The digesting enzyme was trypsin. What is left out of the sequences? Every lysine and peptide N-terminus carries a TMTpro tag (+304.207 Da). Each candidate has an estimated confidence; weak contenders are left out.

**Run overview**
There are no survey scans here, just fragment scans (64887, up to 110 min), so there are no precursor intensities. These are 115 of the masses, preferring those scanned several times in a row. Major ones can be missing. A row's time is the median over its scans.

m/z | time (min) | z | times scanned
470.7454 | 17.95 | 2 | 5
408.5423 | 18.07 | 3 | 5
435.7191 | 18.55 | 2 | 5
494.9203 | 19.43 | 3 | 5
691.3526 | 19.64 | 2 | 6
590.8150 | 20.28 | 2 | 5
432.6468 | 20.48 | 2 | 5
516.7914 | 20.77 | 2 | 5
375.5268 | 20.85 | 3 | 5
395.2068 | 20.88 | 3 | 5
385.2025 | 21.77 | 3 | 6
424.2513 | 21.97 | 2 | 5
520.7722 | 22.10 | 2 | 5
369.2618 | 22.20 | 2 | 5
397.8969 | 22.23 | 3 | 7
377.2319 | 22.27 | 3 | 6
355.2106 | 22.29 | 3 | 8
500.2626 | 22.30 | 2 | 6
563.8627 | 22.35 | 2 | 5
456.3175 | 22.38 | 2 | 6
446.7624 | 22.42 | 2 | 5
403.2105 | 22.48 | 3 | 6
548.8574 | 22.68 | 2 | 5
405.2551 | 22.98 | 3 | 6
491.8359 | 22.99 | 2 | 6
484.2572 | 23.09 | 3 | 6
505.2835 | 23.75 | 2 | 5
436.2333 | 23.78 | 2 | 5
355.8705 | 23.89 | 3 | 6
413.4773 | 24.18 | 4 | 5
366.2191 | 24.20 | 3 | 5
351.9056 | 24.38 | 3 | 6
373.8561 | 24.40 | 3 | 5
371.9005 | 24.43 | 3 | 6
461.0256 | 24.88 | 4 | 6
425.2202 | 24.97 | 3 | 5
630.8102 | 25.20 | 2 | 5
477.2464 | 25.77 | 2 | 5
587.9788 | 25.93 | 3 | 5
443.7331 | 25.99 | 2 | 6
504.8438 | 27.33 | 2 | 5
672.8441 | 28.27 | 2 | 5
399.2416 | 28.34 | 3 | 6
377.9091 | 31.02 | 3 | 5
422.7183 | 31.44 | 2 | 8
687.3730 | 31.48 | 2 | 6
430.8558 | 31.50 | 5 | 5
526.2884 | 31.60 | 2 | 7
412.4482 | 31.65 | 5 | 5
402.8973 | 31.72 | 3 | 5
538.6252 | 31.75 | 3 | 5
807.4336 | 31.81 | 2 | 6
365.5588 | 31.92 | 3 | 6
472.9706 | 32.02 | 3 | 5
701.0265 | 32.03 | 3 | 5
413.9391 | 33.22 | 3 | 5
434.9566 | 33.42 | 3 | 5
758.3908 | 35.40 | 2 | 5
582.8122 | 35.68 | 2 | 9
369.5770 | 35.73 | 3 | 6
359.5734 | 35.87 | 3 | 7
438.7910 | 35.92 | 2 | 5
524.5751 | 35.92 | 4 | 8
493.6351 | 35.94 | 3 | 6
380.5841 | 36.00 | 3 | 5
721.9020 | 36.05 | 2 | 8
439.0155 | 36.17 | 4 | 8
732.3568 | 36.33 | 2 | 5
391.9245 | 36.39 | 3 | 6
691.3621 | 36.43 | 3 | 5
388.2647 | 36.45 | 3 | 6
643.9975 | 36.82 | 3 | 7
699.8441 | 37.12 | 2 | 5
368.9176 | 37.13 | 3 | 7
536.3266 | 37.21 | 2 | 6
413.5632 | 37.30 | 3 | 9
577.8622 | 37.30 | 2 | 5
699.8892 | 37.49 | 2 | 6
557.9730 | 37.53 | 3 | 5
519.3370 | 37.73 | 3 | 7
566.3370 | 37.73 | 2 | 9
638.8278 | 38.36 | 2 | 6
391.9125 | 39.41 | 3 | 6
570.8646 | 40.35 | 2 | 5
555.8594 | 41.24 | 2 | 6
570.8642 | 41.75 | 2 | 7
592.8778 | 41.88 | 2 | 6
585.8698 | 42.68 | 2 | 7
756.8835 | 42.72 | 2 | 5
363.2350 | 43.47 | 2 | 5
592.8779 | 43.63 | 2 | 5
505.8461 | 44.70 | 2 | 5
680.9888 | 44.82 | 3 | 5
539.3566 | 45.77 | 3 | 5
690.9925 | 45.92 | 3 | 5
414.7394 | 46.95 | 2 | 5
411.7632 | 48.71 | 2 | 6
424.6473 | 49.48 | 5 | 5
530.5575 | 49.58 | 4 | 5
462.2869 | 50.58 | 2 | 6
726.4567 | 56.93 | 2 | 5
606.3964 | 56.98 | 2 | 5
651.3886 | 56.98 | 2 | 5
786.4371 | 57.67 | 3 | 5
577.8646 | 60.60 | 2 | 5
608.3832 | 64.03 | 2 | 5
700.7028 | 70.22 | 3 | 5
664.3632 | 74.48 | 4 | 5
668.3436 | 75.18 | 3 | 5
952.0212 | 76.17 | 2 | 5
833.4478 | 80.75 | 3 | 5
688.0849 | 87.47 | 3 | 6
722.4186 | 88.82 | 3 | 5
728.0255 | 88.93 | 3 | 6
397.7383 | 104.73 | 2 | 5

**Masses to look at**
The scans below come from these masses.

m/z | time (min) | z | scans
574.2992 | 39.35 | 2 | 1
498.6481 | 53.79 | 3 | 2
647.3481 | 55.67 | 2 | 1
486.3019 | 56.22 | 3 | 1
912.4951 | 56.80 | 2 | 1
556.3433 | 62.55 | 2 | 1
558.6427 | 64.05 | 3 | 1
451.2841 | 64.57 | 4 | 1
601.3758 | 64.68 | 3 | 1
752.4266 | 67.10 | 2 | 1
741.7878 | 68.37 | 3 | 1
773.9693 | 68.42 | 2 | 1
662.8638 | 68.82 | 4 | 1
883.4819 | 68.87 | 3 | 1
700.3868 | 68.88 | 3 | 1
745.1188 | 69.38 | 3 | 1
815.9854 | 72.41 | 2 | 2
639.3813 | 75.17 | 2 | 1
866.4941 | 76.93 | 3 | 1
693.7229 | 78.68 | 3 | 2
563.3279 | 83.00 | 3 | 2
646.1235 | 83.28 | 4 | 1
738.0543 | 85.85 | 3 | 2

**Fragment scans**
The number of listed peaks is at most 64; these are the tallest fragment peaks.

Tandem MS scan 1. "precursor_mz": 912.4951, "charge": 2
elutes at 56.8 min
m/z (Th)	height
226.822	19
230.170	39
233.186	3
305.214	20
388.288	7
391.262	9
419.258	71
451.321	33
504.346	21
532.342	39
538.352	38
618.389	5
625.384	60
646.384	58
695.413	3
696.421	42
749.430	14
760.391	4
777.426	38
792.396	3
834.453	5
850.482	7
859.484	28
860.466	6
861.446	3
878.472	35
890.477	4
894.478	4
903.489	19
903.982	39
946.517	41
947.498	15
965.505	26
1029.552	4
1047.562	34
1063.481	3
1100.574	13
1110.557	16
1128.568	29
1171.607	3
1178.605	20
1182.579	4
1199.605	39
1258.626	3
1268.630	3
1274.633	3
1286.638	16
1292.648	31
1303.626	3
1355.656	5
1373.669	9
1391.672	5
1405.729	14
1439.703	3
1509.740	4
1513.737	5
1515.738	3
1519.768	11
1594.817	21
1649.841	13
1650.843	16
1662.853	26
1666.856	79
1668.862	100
Annotation: 419.26 -> b1, 625.38 -> y3, 646.38 -> b3, 696.42 -> y4, 946.52 -> y6, 903.98 -> prec-NH3++, 1199.61 -> b8, 532.34 -> b2, 538.35 -> y2, 777.43 -> b4, 878.47 -> b5, 1047.56 -> y7, 451.32 -> y1, 1292.65 -> y9, 1128.57 -> b7, 859.48 -> y5, 965.51 -> b6, 504.35 -> a2, 305.21 -> intact tag, 1178.61 -> y8, 903.49 -> prec-H2O++, 1286.64 -> b9, 1110.56 -> b7-H2O, 947.50 -> b6-H2O, 1405.73 -> y10, 749.43 -> a4, 1100.57 -> a7, 391.26 -> a1, 1373.67 -> b10, 850.48 -> a5, 860.47 -> b5-H2O, 1355.66 -> b10-H2O, 618.39 -> a3, 760.39 -> b4-NH3, 1182.58 -> b8-NH3, 1029.55 -> y7-H2O, 1171.61 -> a8, 1268.63 -> b9-H2O, 1274.63 -> y9-H2O, 861.45 -> b5-NH3
Proposed peptide: NINMTSYASSK
How sure: almost certain

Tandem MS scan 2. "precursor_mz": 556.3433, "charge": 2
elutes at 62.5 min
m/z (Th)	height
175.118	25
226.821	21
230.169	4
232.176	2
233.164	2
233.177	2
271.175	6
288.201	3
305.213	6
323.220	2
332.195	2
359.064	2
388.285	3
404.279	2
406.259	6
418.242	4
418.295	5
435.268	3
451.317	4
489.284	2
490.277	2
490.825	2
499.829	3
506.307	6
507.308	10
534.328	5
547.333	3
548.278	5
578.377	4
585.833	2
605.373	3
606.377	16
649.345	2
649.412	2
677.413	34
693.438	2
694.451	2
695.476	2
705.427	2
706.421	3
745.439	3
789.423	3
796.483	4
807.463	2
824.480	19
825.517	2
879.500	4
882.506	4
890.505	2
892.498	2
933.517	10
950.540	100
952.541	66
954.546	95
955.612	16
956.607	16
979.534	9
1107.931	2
Annotation: 677.41 -> b4, 175.12 -> y1, 824.48 -> b5, 606.38 -> b3, 507.31 -> b2, 506.31 -> y4, 305.21 -> intact tag, 406.26 -> b1, 271.18 -> y2-NH3, 418.24 -> y3-NH3, 796.48 -> a5, 578.38 -> a3, 435.27 -> y3, 605.37 -> y5, 288.20 -> y2, 547.33 -> prec-H2O++, 706.42 -> y6, 489.28 -> y4-NH3, 332.20 -> int AFL
Proposed peptide: TTVAFLR
How sure: almost certain

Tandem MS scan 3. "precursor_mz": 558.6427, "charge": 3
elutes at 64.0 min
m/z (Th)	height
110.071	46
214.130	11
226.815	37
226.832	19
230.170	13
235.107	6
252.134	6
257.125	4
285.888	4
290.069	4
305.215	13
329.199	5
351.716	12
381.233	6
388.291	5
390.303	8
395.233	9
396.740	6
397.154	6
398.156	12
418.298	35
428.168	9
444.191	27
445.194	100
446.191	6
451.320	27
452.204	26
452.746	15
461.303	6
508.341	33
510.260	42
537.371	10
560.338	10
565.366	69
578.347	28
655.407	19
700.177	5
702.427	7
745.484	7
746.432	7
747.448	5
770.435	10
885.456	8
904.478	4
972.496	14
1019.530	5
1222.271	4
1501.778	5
Annotation: 565.37 -> b2, 110.07 -> imm(H), 510.26 -> b6++, 418.30 -> b1, 508.34 -> y2, 451.32 -> y1, 655.41 -> y3, 452.75 -> b5++, 972.50 -> y6, 305.22 -> intact tag, 351.72 -> b3++, 537.37 -> a2, 770.44 -> y4, 395.23 -> b4++, 390.30 -> a1, 885.46 -> y5, 702.43 -> b3, 904.48 -> b5
Proposed peptide: LFHSDDFGK
How sure: almost certain

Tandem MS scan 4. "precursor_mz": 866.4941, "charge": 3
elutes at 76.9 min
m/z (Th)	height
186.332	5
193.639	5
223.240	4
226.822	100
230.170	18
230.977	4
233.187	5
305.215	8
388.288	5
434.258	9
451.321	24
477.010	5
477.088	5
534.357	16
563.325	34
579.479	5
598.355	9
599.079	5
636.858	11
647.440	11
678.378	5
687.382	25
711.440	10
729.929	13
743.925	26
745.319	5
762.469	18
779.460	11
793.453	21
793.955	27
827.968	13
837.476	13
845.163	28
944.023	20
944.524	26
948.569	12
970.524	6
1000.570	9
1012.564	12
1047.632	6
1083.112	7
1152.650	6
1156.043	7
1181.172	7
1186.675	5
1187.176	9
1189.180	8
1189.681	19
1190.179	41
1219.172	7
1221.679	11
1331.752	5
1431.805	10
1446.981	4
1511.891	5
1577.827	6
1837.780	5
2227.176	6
Annotation: 563.33 -> b5++, 845.16 -> prec-CH4SO+++, 793.96 -> b9++ iso1, 944.52 -> b12++ iso1, 743.93 -> b8++, 687.38 -> b7++, 451.32 -> y1, 793.45 -> b9++, 944.02 -> b12++, 762.47 -> y4-CH4SO, 534.36 -> y2-CH4SO, 827.97 -> b10-H2O++, 1012.56 -> y6, 948.57 -> y6-CH4SO, 636.86 -> b6++, 647.44 -> y3-CH4SO, 711.44 -> y3, 1000.57 -> b13++, 434.26 -> b1, 598.36 -> y2, 305.22 -> intact tag, 1047.63 -> y7-CH4SO, 678.38 -> b7-H2O++
Proposed peptide: ESGKDFTLVSVDLM[+15.9949]K
How sure: almost certain

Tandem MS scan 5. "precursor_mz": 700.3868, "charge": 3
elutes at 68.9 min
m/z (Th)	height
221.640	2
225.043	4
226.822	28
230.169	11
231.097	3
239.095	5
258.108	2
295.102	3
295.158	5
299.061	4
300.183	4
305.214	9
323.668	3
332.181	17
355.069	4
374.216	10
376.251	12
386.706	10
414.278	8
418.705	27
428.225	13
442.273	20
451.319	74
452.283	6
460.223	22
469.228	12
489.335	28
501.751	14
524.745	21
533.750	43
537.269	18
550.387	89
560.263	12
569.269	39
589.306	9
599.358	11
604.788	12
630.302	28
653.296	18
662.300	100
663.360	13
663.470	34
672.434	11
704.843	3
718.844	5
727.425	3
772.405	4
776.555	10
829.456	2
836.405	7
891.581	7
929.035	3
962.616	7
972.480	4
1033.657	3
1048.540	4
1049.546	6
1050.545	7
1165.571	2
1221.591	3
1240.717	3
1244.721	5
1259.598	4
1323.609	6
Annotation: 662.30 -> b9++, 550.39 -> y2, 451.32 -> y1, 533.75 -> b6++, 569.27 -> b7++, 663.47 -> y3, 418.71 -> b4++, 460.22 -> b5-H2O++, 524.75 -> b6-H2O++, 442.27 -> b1, 653.30 -> b9-H2O++, 560.26 -> b7-H2O++, 469.23 -> b5++, 604.79 -> b8++, 776.56 -> y4, 589.31 -> b2, 305.21 -> intact tag, 414.28 -> a1, 891.58 -> y5, 836.41 -> b4, 962.62 -> y6, 295.16 -> b2++, 718.84 -> b10++, 772.41 -> b4-CH4SO, 1259.60 -> b9-CH4SO, 1033.66 -> y7, 323.67 -> b3++, 231.10 -> int TE, 258.11 -> int AAD, 221.64 -> b1++
Proposed peptide: HM[+15.9949]GW[+3.9949]TEAADLIVK
How sure: highly likely

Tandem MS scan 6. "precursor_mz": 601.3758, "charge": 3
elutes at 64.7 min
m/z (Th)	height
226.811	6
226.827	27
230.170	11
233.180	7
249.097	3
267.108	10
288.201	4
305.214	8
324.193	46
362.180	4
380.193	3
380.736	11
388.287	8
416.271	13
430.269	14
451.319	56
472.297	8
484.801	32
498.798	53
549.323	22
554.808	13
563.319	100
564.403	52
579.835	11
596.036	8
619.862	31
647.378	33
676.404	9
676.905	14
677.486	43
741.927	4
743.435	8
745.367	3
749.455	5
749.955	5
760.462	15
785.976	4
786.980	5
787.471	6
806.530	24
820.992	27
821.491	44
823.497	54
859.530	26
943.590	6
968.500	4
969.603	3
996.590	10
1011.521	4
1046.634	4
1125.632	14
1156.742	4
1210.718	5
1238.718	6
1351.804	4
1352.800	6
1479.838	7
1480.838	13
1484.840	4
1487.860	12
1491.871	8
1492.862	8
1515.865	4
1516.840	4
Annotation: 563.32 -> b7++, 451.32 -> y1, 498.80 -> b6++, 564.40 -> y2, 324.19 -> b3++, 677.49 -> y3, 647.38 -> b3, 619.86 -> b8++, 859.53 -> b5, 806.53 -> y4, 760.46 -> b4, 676.91 -> b9++ iso1, 1125.63 -> b7, 430.27 -> b5++, 554.81 -> b7-NH3++, 380.74 -> b4++, 267.11 -> int HE, 996.59 -> b6, 676.40 -> b9++, 472.30 -> y5++, 305.21 -> intact tag, 743.44 -> b4-NH3, 1352.80 -> b9 iso1, 943.59 -> y5, 1238.72 -> b8, 1210.72 -> a8, 1351.80 -> b9, 362.18 -> int HEI-H2O, 380.19 -> int HEI, 249.10 -> int HE-H2O
Proposed peptide: RADLVHEILK
How sure: almost certain

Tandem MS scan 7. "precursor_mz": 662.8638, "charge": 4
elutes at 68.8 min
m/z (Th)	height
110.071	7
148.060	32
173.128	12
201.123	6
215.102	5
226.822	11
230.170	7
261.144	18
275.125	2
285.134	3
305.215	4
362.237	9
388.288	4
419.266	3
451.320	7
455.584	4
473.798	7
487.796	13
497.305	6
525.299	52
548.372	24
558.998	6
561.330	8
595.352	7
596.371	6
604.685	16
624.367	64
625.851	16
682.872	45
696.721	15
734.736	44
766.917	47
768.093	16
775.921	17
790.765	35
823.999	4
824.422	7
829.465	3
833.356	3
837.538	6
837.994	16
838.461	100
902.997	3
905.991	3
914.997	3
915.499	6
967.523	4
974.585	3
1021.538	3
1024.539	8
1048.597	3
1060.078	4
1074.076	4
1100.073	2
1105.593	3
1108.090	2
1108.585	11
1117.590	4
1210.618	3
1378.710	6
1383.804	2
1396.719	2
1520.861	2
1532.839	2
Annotation: 838.46 -> b5, 624.37 -> b3, 525.30 -> b2, 734.74 -> b14+++, 148.06 -> y1, 261.14 -> y2, 604.69 -> b11+++, 837.99 -> b10++, 696.72 -> b13+++, 173.13 -> int SI-CO, 362.24 -> b1, 110.07 -> imm(H), 201.12 -> int SI, 497.31 -> a2, 559.00 -> b10+++, 596.37 -> a3, 215.10 -> int VD, 305.22 -> intact tag, 905.99 -> y13++, 1048.60 -> b7, 974.59 -> int PLGKHH, 285.13 -> int HF, 275.13 -> int HH
Proposed peptide: GYVVDPLGKHHFENVSIE
How sure: almost certain

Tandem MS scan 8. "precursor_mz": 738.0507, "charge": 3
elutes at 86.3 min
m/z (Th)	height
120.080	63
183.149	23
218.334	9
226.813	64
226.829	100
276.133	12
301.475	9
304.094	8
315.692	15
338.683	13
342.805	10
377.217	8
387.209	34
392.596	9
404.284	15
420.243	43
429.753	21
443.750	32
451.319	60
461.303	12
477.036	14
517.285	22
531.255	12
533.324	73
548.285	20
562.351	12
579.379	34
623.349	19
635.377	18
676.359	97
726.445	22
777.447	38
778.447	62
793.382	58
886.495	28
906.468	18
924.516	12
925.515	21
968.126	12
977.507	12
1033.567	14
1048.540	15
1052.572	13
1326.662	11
Annotation: 676.36 -> b4, 120.08 -> imm(F), 793.38 -> y7, 387.21 -> int MAAI, 886.50 -> b6, 548.29 -> y4, 906.47 -> y8, 1048.54 -> y10, 1033.57 -> b7, 977.51 -> y9, 531.26 -> y4-NH3, 1326.66 -> y12
Proposed peptide: ADGQPIFMAAIGSTPFER
How sure: highly likely

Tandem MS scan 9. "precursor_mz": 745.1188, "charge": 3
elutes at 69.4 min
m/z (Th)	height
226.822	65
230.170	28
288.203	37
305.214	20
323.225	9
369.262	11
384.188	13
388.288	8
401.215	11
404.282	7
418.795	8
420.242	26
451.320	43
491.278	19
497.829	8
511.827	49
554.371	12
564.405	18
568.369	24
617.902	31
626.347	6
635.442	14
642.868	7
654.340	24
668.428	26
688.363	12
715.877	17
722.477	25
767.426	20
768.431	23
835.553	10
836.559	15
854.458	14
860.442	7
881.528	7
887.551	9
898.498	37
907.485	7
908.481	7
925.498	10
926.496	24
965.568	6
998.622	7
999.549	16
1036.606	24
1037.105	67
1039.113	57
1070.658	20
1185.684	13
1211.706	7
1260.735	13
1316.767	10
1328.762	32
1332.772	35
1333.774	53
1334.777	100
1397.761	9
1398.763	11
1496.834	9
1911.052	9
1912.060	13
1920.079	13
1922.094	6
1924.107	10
Annotation: 511.83 -> b4++, 898.50 -> y8, 617.90 -> b6++, 668.43 -> b7++, 568.37 -> b5++, 305.21 -> intact tag, 491.28 -> y9-H2O++, 999.55 -> y9, 384.19 -> y3-NH3, 688.36 -> y6, 401.22 -> y3, 1398.76 -> y13 iso1, 369.26 -> b1++, 1397.76 -> y13, 1496.83 -> y14, 418.80 -> b2++, 1211.71 -> y11
Proposed peptide: KVGEIVTPISSIPER
How sure: almost certain
Likely co-fragmented peptide: DAYLSALK (2+), giving 451.32 -> y1, 564.41 -> y2, 635.44 -> y3, 654.34 -> b3, 722.48 -> y4, 767.43 -> b4, 835.55 -> y5, 854.46 -> b5, 925.50 -> b6, 998.62 -> y6

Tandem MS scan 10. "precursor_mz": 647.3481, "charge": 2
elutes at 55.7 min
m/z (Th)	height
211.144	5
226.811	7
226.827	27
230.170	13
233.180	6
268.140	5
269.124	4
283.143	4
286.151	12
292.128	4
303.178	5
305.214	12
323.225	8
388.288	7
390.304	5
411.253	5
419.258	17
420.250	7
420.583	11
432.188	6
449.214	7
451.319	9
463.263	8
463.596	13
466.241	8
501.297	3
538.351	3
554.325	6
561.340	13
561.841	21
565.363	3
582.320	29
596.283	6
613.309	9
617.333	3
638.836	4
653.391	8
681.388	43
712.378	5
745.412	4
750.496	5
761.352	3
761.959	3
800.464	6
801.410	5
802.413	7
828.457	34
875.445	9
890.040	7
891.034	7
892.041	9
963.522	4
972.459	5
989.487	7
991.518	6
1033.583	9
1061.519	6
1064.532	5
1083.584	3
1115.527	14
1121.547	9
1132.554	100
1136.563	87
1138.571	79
Annotation: 681.39 -> b3, 828.46 -> b4, 582.32 -> b2, 419.26 -> b1, 305.21 -> intact tag, 286.15 -> y2-NH3, 875.45 -> y6, 613.31 -> y4, 653.39 -> a3, 466.24 -> y3, 449.21 -> y3-NH3, 991.52 -> b5, 554.33 -> a2, 596.28 -> y4-NH3, 800.46 -> a4, 712.38 -> y5, 303.18 -> y2, 638.84 -> prec-NH3++, 963.52 -> a5
Proposed peptide: NYVFYQR
How sure: almost certain

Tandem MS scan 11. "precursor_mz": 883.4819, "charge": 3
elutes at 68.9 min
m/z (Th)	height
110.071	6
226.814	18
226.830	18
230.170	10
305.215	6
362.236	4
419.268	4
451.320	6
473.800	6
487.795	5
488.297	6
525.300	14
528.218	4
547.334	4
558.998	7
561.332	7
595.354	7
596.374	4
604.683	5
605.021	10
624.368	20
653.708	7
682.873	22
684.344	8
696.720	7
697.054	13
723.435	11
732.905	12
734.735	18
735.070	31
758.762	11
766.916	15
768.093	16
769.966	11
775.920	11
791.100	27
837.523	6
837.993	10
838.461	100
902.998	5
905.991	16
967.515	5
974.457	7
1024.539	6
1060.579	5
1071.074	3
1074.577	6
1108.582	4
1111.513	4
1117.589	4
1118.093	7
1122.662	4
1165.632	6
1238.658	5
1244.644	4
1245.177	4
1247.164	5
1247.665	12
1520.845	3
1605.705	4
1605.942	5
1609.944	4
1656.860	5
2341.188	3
Same neutral mass as scan 7, in a different charge state and at about the same time. The peaks in common include that scan's b1, b2, b3, b5, b10++ and y13++.
Annotation: 838.46 -> b5, 624.37 -> b3, 905.99 -> y13++, 525.30 -> b2, 723.44 -> b4, 837.99 -> b10++, 974.46 -> y8, 110.07 -> imm(H), 837.52 -> int PLGKH, 305.22 -> intact tag, 1111.51 -> y9, 596.37 -> a3, 362.24 -> b1, 528.22 -> int HFEN
Proposed peptide: GYVVDPLGKHHFENVSIE
How sure: highly likely

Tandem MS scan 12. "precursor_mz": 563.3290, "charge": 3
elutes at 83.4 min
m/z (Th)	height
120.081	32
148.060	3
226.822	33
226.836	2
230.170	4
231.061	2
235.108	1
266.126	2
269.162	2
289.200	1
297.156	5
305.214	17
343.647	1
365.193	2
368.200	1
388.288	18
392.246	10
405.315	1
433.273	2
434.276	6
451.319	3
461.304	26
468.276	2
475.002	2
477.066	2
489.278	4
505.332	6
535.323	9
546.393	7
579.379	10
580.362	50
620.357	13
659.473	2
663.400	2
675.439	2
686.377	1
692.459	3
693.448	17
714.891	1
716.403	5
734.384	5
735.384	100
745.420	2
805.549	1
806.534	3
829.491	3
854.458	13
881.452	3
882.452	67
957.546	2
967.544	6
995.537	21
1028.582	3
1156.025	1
Annotation: 735.38 -> b4, 882.45 -> b5, 580.36 -> y2, 120.08 -> imm(F), 995.54 -> b6, 693.45 -> y3, 305.21 -> intact tag, 620.36 -> b3, 854.46 -> a5, 392.25 -> b1, 546.39 -> int IK, 505.33 -> b2, 967.54 -> a6, 806.53 -> y4, 148.06 -> y1, 659.47 -> int LIK, 231.06 -> int DD, 675.44 -> y3-H2O
Proposed peptide: SLDDFLIKQ[+0.9840]
How sure: almost certain

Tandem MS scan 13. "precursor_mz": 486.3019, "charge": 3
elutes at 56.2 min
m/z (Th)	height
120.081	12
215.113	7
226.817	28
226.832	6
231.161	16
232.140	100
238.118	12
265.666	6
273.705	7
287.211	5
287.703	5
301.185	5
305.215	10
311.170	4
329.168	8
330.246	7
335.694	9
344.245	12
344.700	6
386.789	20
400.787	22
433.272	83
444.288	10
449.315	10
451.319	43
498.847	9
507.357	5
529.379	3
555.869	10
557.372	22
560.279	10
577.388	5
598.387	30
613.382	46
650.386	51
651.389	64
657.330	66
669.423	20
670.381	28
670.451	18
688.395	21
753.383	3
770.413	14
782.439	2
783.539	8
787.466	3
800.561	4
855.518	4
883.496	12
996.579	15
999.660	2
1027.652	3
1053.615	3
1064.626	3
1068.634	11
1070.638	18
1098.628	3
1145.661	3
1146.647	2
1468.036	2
Annotation: 232.14 -> y2, 657.33 -> y6, 613.38 -> b8++, 557.37 -> b2-NH3, 400.79 -> b4++, 670.45 -> b3-NH3, 231.16 -> b1++, 996.58 -> y9, 770.41 -> y7, 883.50 -> y8, 344.25 -> b3++, 560.28 -> y5, 305.22 -> intact tag, 449.32 -> b5++, 555.87 -> b7++, 498.85 -> b6++, 329.17 -> y6++, 783.54 -> b4-NH3, 215.11 -> y2-NH3, 287.70 -> b2++, 311.17 -> int PVN, 800.56 -> b4, 753.38 -> y7-NH3
Proposed peptide: RIILPVNDGR
How sure: almost certain

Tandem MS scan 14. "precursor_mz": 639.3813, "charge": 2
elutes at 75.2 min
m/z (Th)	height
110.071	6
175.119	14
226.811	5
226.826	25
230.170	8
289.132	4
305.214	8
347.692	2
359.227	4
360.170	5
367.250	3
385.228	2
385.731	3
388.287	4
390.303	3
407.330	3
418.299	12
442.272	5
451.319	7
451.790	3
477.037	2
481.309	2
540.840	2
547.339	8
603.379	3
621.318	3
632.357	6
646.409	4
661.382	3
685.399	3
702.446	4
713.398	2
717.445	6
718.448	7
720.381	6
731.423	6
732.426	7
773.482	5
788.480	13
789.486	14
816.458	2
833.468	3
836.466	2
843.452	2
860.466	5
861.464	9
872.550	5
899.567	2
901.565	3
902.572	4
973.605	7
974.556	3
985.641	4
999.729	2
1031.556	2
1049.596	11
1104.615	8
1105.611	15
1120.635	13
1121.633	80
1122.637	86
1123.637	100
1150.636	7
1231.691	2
Annotation: 175.12 -> y1, 788.48 -> b5, 418.30 -> b1, 547.34 -> b2, 305.21 -> intact tag, 717.45 -> b4, 731.42 -> y7, 632.36 -> y6, 860.47 -> y8, 360.17 -> y3-NH3, 646.41 -> b3, 289.13 -> y2-NH3, 390.30 -> a1, 901.57 -> b6
Proposed peptide: IEVAALAMR
How sure: highly likely

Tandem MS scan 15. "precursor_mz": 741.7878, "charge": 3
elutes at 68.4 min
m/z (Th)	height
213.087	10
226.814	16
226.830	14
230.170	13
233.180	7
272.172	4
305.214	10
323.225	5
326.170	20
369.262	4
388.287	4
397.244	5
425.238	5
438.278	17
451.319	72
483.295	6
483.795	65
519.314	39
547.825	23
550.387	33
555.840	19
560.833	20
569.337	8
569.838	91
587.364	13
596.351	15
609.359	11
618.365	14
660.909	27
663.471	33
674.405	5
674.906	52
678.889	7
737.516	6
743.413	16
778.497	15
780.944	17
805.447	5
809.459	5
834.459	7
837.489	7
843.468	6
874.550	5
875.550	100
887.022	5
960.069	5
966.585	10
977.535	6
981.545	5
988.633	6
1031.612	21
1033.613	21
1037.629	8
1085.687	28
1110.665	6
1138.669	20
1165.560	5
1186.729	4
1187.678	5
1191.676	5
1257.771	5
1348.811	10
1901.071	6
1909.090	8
Annotation: 875.55 -> y5, 569.84 -> b5++, 451.32 -> y1, 483.80 -> b3++, 674.91 -> b7++, 519.31 -> b4++, 663.47 -> y3, 550.39 -> y2, 1085.69 -> y7, 326.17 -> int LPD, 1138.67 -> b5, 560.83 -> b5-H2O++, 780.94 -> b9++, 438.28 -> y5++, 778.50 -> y4, 618.37 -> b6++, 609.36 -> b6-H2O++, 1348.81 -> b7, 213.09 -> int PD, 966.59 -> b3, 305.21 -> intact tag, 1037.63 -> b4, 837.49 -> b10++, 988.63 -> y6, 737.52 -> b1, 425.24 -> int PDLV, 887.02 -> b11++, 1257.77 -> y9, 1186.73 -> y8, 369.26 -> b1++
Proposed peptide: KNDATPLPDLVK
How sure: almost certain

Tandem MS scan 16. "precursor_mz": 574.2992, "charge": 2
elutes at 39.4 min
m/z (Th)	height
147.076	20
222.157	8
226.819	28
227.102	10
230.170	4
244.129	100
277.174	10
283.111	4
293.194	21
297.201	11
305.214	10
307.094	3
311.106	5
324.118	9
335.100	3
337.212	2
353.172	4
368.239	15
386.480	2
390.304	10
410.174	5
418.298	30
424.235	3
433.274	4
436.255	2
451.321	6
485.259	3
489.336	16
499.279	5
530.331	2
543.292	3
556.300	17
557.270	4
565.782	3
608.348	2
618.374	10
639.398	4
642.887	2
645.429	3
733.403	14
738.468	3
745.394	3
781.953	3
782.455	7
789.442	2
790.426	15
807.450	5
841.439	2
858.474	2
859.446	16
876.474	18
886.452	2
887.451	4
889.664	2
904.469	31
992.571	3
Annotation: 244.13 -> y2, 904.47 -> b6, 418.30 -> b1, 147.08 -> y1, 876.47 -> a6, 489.34 -> b2, 790.43 -> b5, 733.40 -> b4, 305.21 -> intact tag, 618.37 -> b3, 390.30 -> a1, 227.10 -> y2-NH3, 565.78 -> prec-NH3++, 886.45 -> b6-H2O
Proposed peptide: IAEDGNPQ
How sure: almost certain

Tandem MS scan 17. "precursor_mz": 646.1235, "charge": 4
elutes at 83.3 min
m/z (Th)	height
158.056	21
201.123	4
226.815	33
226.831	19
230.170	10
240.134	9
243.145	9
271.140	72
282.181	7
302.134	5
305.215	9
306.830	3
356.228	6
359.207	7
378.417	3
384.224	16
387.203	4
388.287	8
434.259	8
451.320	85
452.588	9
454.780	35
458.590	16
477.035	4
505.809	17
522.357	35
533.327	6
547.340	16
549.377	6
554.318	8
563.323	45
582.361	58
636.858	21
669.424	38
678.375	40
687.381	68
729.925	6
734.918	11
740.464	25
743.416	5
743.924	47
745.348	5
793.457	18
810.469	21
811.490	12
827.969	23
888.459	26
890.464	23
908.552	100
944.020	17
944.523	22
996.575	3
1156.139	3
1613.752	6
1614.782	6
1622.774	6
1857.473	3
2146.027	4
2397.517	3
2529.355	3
Relative to scan 4, the neutral mass is about 16.00 Da lighter. Shared peaks include that scan's b1, b5++, b6++, b7++, b8++, b9++, b12++ and y1. Moved by the same mass: scan 4's y2 to 582.36, y6 to 996.58.
Annotation: 451.32 -> y1, 687.38 -> b7++, 582.36 -> y2, 743.92 -> b8++, 563.32 -> b5++, 678.38 -> b7-H2O++, 827.97 -> b10-H2O++, 944.52 -> b12++ iso1, 810.47 -> y4, 636.86 -> b6++, 793.46 -> b9++, 944.02 -> b12++, 505.81 -> b4++, 734.92 -> b8-H2O++, 305.22 -> intact tag, 434.26 -> b1, 554.32 -> b5-H2O++, 302.13 -> int SVD, 996.58 -> y6
Proposed peptide: ESGKDFTLVSVDLMK
How sure: almost certain

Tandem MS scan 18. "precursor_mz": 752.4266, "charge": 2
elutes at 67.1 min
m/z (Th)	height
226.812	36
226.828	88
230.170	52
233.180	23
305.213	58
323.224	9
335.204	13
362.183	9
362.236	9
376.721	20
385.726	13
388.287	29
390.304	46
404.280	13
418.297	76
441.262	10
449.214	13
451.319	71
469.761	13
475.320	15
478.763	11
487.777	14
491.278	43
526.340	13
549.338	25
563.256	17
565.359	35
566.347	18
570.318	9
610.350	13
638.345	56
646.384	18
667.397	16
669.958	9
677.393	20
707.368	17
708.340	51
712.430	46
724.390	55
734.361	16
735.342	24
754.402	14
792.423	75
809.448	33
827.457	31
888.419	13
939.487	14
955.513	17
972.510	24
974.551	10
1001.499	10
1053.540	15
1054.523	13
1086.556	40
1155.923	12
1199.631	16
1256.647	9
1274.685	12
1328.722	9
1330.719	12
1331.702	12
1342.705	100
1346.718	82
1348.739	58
Annotation: 418.30 -> b1, 792.42 -> b4, 451.32 -> y1, 305.21 -> intact tag, 390.30 -> a1, 712.43 -> y3, 1086.56 -> y6, 565.36 -> y2, 809.45 -> y4-H2O, 827.46 -> y4, 549.34 -> b2, 677.39 -> b3, 955.51 -> y5, 1053.54 -> b6, 939.49 -> b5
Proposed peptide: IMQDFNK
How sure: almost certain

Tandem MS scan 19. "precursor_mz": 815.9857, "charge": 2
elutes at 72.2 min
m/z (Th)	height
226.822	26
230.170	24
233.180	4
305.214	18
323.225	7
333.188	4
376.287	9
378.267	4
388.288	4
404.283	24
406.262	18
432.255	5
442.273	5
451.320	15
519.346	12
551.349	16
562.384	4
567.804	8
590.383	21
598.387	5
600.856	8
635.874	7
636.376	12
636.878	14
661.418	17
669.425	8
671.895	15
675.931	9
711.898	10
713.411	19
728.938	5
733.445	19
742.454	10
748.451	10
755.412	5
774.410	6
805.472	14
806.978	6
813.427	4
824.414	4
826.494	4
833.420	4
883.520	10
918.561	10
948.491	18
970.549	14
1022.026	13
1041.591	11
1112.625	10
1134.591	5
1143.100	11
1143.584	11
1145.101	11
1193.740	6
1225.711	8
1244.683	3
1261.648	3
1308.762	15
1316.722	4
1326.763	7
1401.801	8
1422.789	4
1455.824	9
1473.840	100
Annotation: 590.38 -> b3, 713.41 -> y3, 733.45 -> b9++, 406.26 -> b1, 305.21 -> intact tag, 661.42 -> b4, 970.55 -> y6, 805.47 -> b6, 519.35 -> b2, 1041.59 -> y7, 748.45 -> b5, 918.56 -> b7, 883.52 -> y5, 1112.63 -> y8, 675.93 -> b8++, 1225.71 -> y9, 806.98 -> prec-H2O++, 562.38 -> a3, 378.27 -> a1, 826.49 -> y4
Proposed peptide: TLAASGIKDF
How sure: almost certain

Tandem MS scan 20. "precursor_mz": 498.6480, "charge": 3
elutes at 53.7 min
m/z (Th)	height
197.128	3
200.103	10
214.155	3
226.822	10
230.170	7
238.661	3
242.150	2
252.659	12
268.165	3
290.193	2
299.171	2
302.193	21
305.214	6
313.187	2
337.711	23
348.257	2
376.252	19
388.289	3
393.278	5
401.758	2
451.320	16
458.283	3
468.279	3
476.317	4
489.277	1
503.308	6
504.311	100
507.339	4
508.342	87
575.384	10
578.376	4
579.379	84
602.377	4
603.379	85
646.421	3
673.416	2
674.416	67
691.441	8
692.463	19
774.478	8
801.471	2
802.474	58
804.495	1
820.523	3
Annotation: 504.31 -> b2, 508.34 -> y2, 603.38 -> b3, 579.38 -> y3, 674.42 -> b4, 802.47 -> b5, 692.46 -> y4, 376.25 -> b1, 451.32 -> y1, 575.38 -> a3, 200.10 -> int AQ, 774.48 -> a5, 305.21 -> intact tag, 476.32 -> a2, 820.52 -> y5, 646.42 -> a4, 214.16 -> int QI-CO, 313.19 -> int AQI, 348.26 -> a1, 242.15 -> int QI, 299.17 -> int QVA, 290.19 -> y3++
Proposed peptide: AQVAQIAGK
How sure: almost certain

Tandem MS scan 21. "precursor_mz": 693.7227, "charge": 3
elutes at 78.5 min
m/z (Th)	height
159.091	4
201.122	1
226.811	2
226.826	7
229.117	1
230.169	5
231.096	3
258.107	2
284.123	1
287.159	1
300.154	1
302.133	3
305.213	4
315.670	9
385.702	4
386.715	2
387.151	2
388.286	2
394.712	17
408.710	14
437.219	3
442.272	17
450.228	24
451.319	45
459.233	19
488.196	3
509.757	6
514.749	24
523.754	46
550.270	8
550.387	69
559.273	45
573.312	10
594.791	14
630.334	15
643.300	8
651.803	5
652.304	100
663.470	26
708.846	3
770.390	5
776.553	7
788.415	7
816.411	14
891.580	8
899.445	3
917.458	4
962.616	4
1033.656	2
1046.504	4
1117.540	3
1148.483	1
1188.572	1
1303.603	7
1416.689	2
Compared with scan 5, this peptide measures about 19.99 Da lighter. The peaks in common include scan 5's b1, y1, y2, y3, y4, y5, y6 and y7. Moved by the same mass, divided by the ion's charge: scan 5's b4 to 816.41, b4++ to 408.71, b5++ to 459.23, b6++ to 523.75, b7++ to 559.27.
Annotation: 652.30 -> b9++, 550.39 -> y2, 523.75 -> b6++, 559.27 -> b7++, 451.32 -> y1, 663.47 -> y3, 514.75 -> b6-H2O++, 450.23 -> b5-H2O++, 459.23 -> b5++, 442.27 -> b1, 630.33 -> b3, 408.71 -> b4++, 594.79 -> b8++, 816.41 -> b4, 573.31 -> b2, 315.67 -> b3++, 550.27 -> b7-H2O++, 891.58 -> y5, 643.30 -> b9-H2O++, 776.55 -> y4, 788.42 -> a4, 1303.60 -> b9, 159.09 -> imm(W), 917.46 -> b5, 1046.50 -> b6, 962.62 -> y6, 305.21 -> intact tag, 708.85 -> b10++, 302.13 -> int TEA, 899.45 -> b5-H2O, 231.10 -> int TE, 1117.54 -> b7, 258.11 -> int AAD, 387.15 -> int EAAD, 1033.66 -> y7, 1416.69 -> b10, 287.16 -> b2++, 284.12 -> int TEA-H2O, 300.15 -> int ADL, 201.12 -> int DL-CO, 229.12 -> int DL, 1188.57 -> b8
Proposed peptide: HMGWTEAADLIVK
How sure: almost certain

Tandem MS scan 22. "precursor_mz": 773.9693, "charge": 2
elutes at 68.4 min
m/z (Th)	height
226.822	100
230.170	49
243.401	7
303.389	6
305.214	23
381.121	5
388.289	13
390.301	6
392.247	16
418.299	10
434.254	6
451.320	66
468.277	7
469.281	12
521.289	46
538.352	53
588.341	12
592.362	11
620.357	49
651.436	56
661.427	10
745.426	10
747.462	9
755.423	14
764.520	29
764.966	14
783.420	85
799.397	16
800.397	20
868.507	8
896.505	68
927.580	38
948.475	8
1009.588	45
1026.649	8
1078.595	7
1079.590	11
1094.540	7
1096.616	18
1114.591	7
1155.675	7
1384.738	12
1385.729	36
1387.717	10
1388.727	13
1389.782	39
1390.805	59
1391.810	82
Annotation: 783.42 -> b4, 896.51 -> b5, 451.32 -> y1, 651.44 -> y3, 538.35 -> y2, 620.36 -> b3, 521.29 -> b2, 1009.59 -> b6, 927.58 -> y5, 764.52 -> y4, 305.21 -> intact tag, 1096.62 -> b7, 392.25 -> b1, 755.42 -> a4, 764.97 -> prec-H2O++, 592.36 -> a3, 1026.65 -> y6, 868.51 -> a5
Proposed peptide: SEVYILSK
How sure: almost certain

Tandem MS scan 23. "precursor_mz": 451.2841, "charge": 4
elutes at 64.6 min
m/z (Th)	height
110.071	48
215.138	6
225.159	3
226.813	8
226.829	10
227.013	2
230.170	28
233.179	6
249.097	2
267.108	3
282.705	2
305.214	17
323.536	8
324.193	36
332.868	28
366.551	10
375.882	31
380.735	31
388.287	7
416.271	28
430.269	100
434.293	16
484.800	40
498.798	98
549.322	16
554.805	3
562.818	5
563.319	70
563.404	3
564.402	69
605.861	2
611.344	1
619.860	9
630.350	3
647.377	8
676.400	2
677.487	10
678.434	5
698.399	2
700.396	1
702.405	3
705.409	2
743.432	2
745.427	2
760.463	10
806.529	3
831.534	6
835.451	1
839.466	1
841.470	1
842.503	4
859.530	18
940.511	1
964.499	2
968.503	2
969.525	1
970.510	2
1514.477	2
Same neutral mass as scan 6, at another charge and at about the same time. The peaks in common include scan 6's b5++, b6++, b7++, b8++, b9++, y2, y3 and y4.
Annotation: 430.27 -> b5++, 498.80 -> b6++, 563.32 -> b7++, 564.40 -> y2, 110.07 -> imm(H), 324.19 -> b3++, 380.74 -> b4++, 375.88 -> b7+++, 332.87 -> b6+++, 859.53 -> b5, 305.21 -> intact tag, 434.29 -> y1-NH3, 760.46 -> b4, 677.49 -> y3, 619.86 -> b8++, 647.38 -> b3, 831.53 -> a5, 842.50 -> b5-NH3, 806.53 -> y4, 267.11 -> int HE, 554.81 -> b7-NH3++, 630.35 -> b3-NH3, 249.10 -> int HE-H2O, 743.43 -> b4-NH3, 676.40 -> b9++, 282.71 -> y2++, 611.34 -> b8-NH3++
Proposed peptide: RADLVHEILK
How sure: almost certain

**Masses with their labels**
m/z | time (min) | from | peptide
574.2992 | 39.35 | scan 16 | IAEDGNPQ
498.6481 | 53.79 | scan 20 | AQVAQIAGK
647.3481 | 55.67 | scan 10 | NYVFYQR
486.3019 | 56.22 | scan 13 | RIILPVNDGR
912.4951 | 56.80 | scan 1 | NINMTSYASSK
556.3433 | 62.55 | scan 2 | TTVAFLR
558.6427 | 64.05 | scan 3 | LFHSDDFGK
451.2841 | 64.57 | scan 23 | RADLVHEILK
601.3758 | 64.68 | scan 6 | RADLVHEILK
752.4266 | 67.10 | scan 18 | IMQDFNK
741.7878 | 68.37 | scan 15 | KNDATPLPDLVK
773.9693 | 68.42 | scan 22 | SEVYILSK
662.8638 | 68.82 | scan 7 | GYVVDPLGKHHFENVSIE
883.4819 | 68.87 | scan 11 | GYVVDPLGKHHFENVSIE
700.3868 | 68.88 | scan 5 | HM[+15.9949]GW[+3.9949]TEAADLIVK
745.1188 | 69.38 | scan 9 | KVGEIVTPISSIPER
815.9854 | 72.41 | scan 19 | TLAASGIKDF
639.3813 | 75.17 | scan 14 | IEVAALAMR
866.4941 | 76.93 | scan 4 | ESGKDFTLVSVDLM[+15.9949]K
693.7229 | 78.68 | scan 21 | HMGWTEAADLIVK
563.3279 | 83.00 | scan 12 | SLDDFLIKQ[+0.9840]
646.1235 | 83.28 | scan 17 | ESGKDFTLVSVDLMK
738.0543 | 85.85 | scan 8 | ADGQPIFMAAIGSTPFER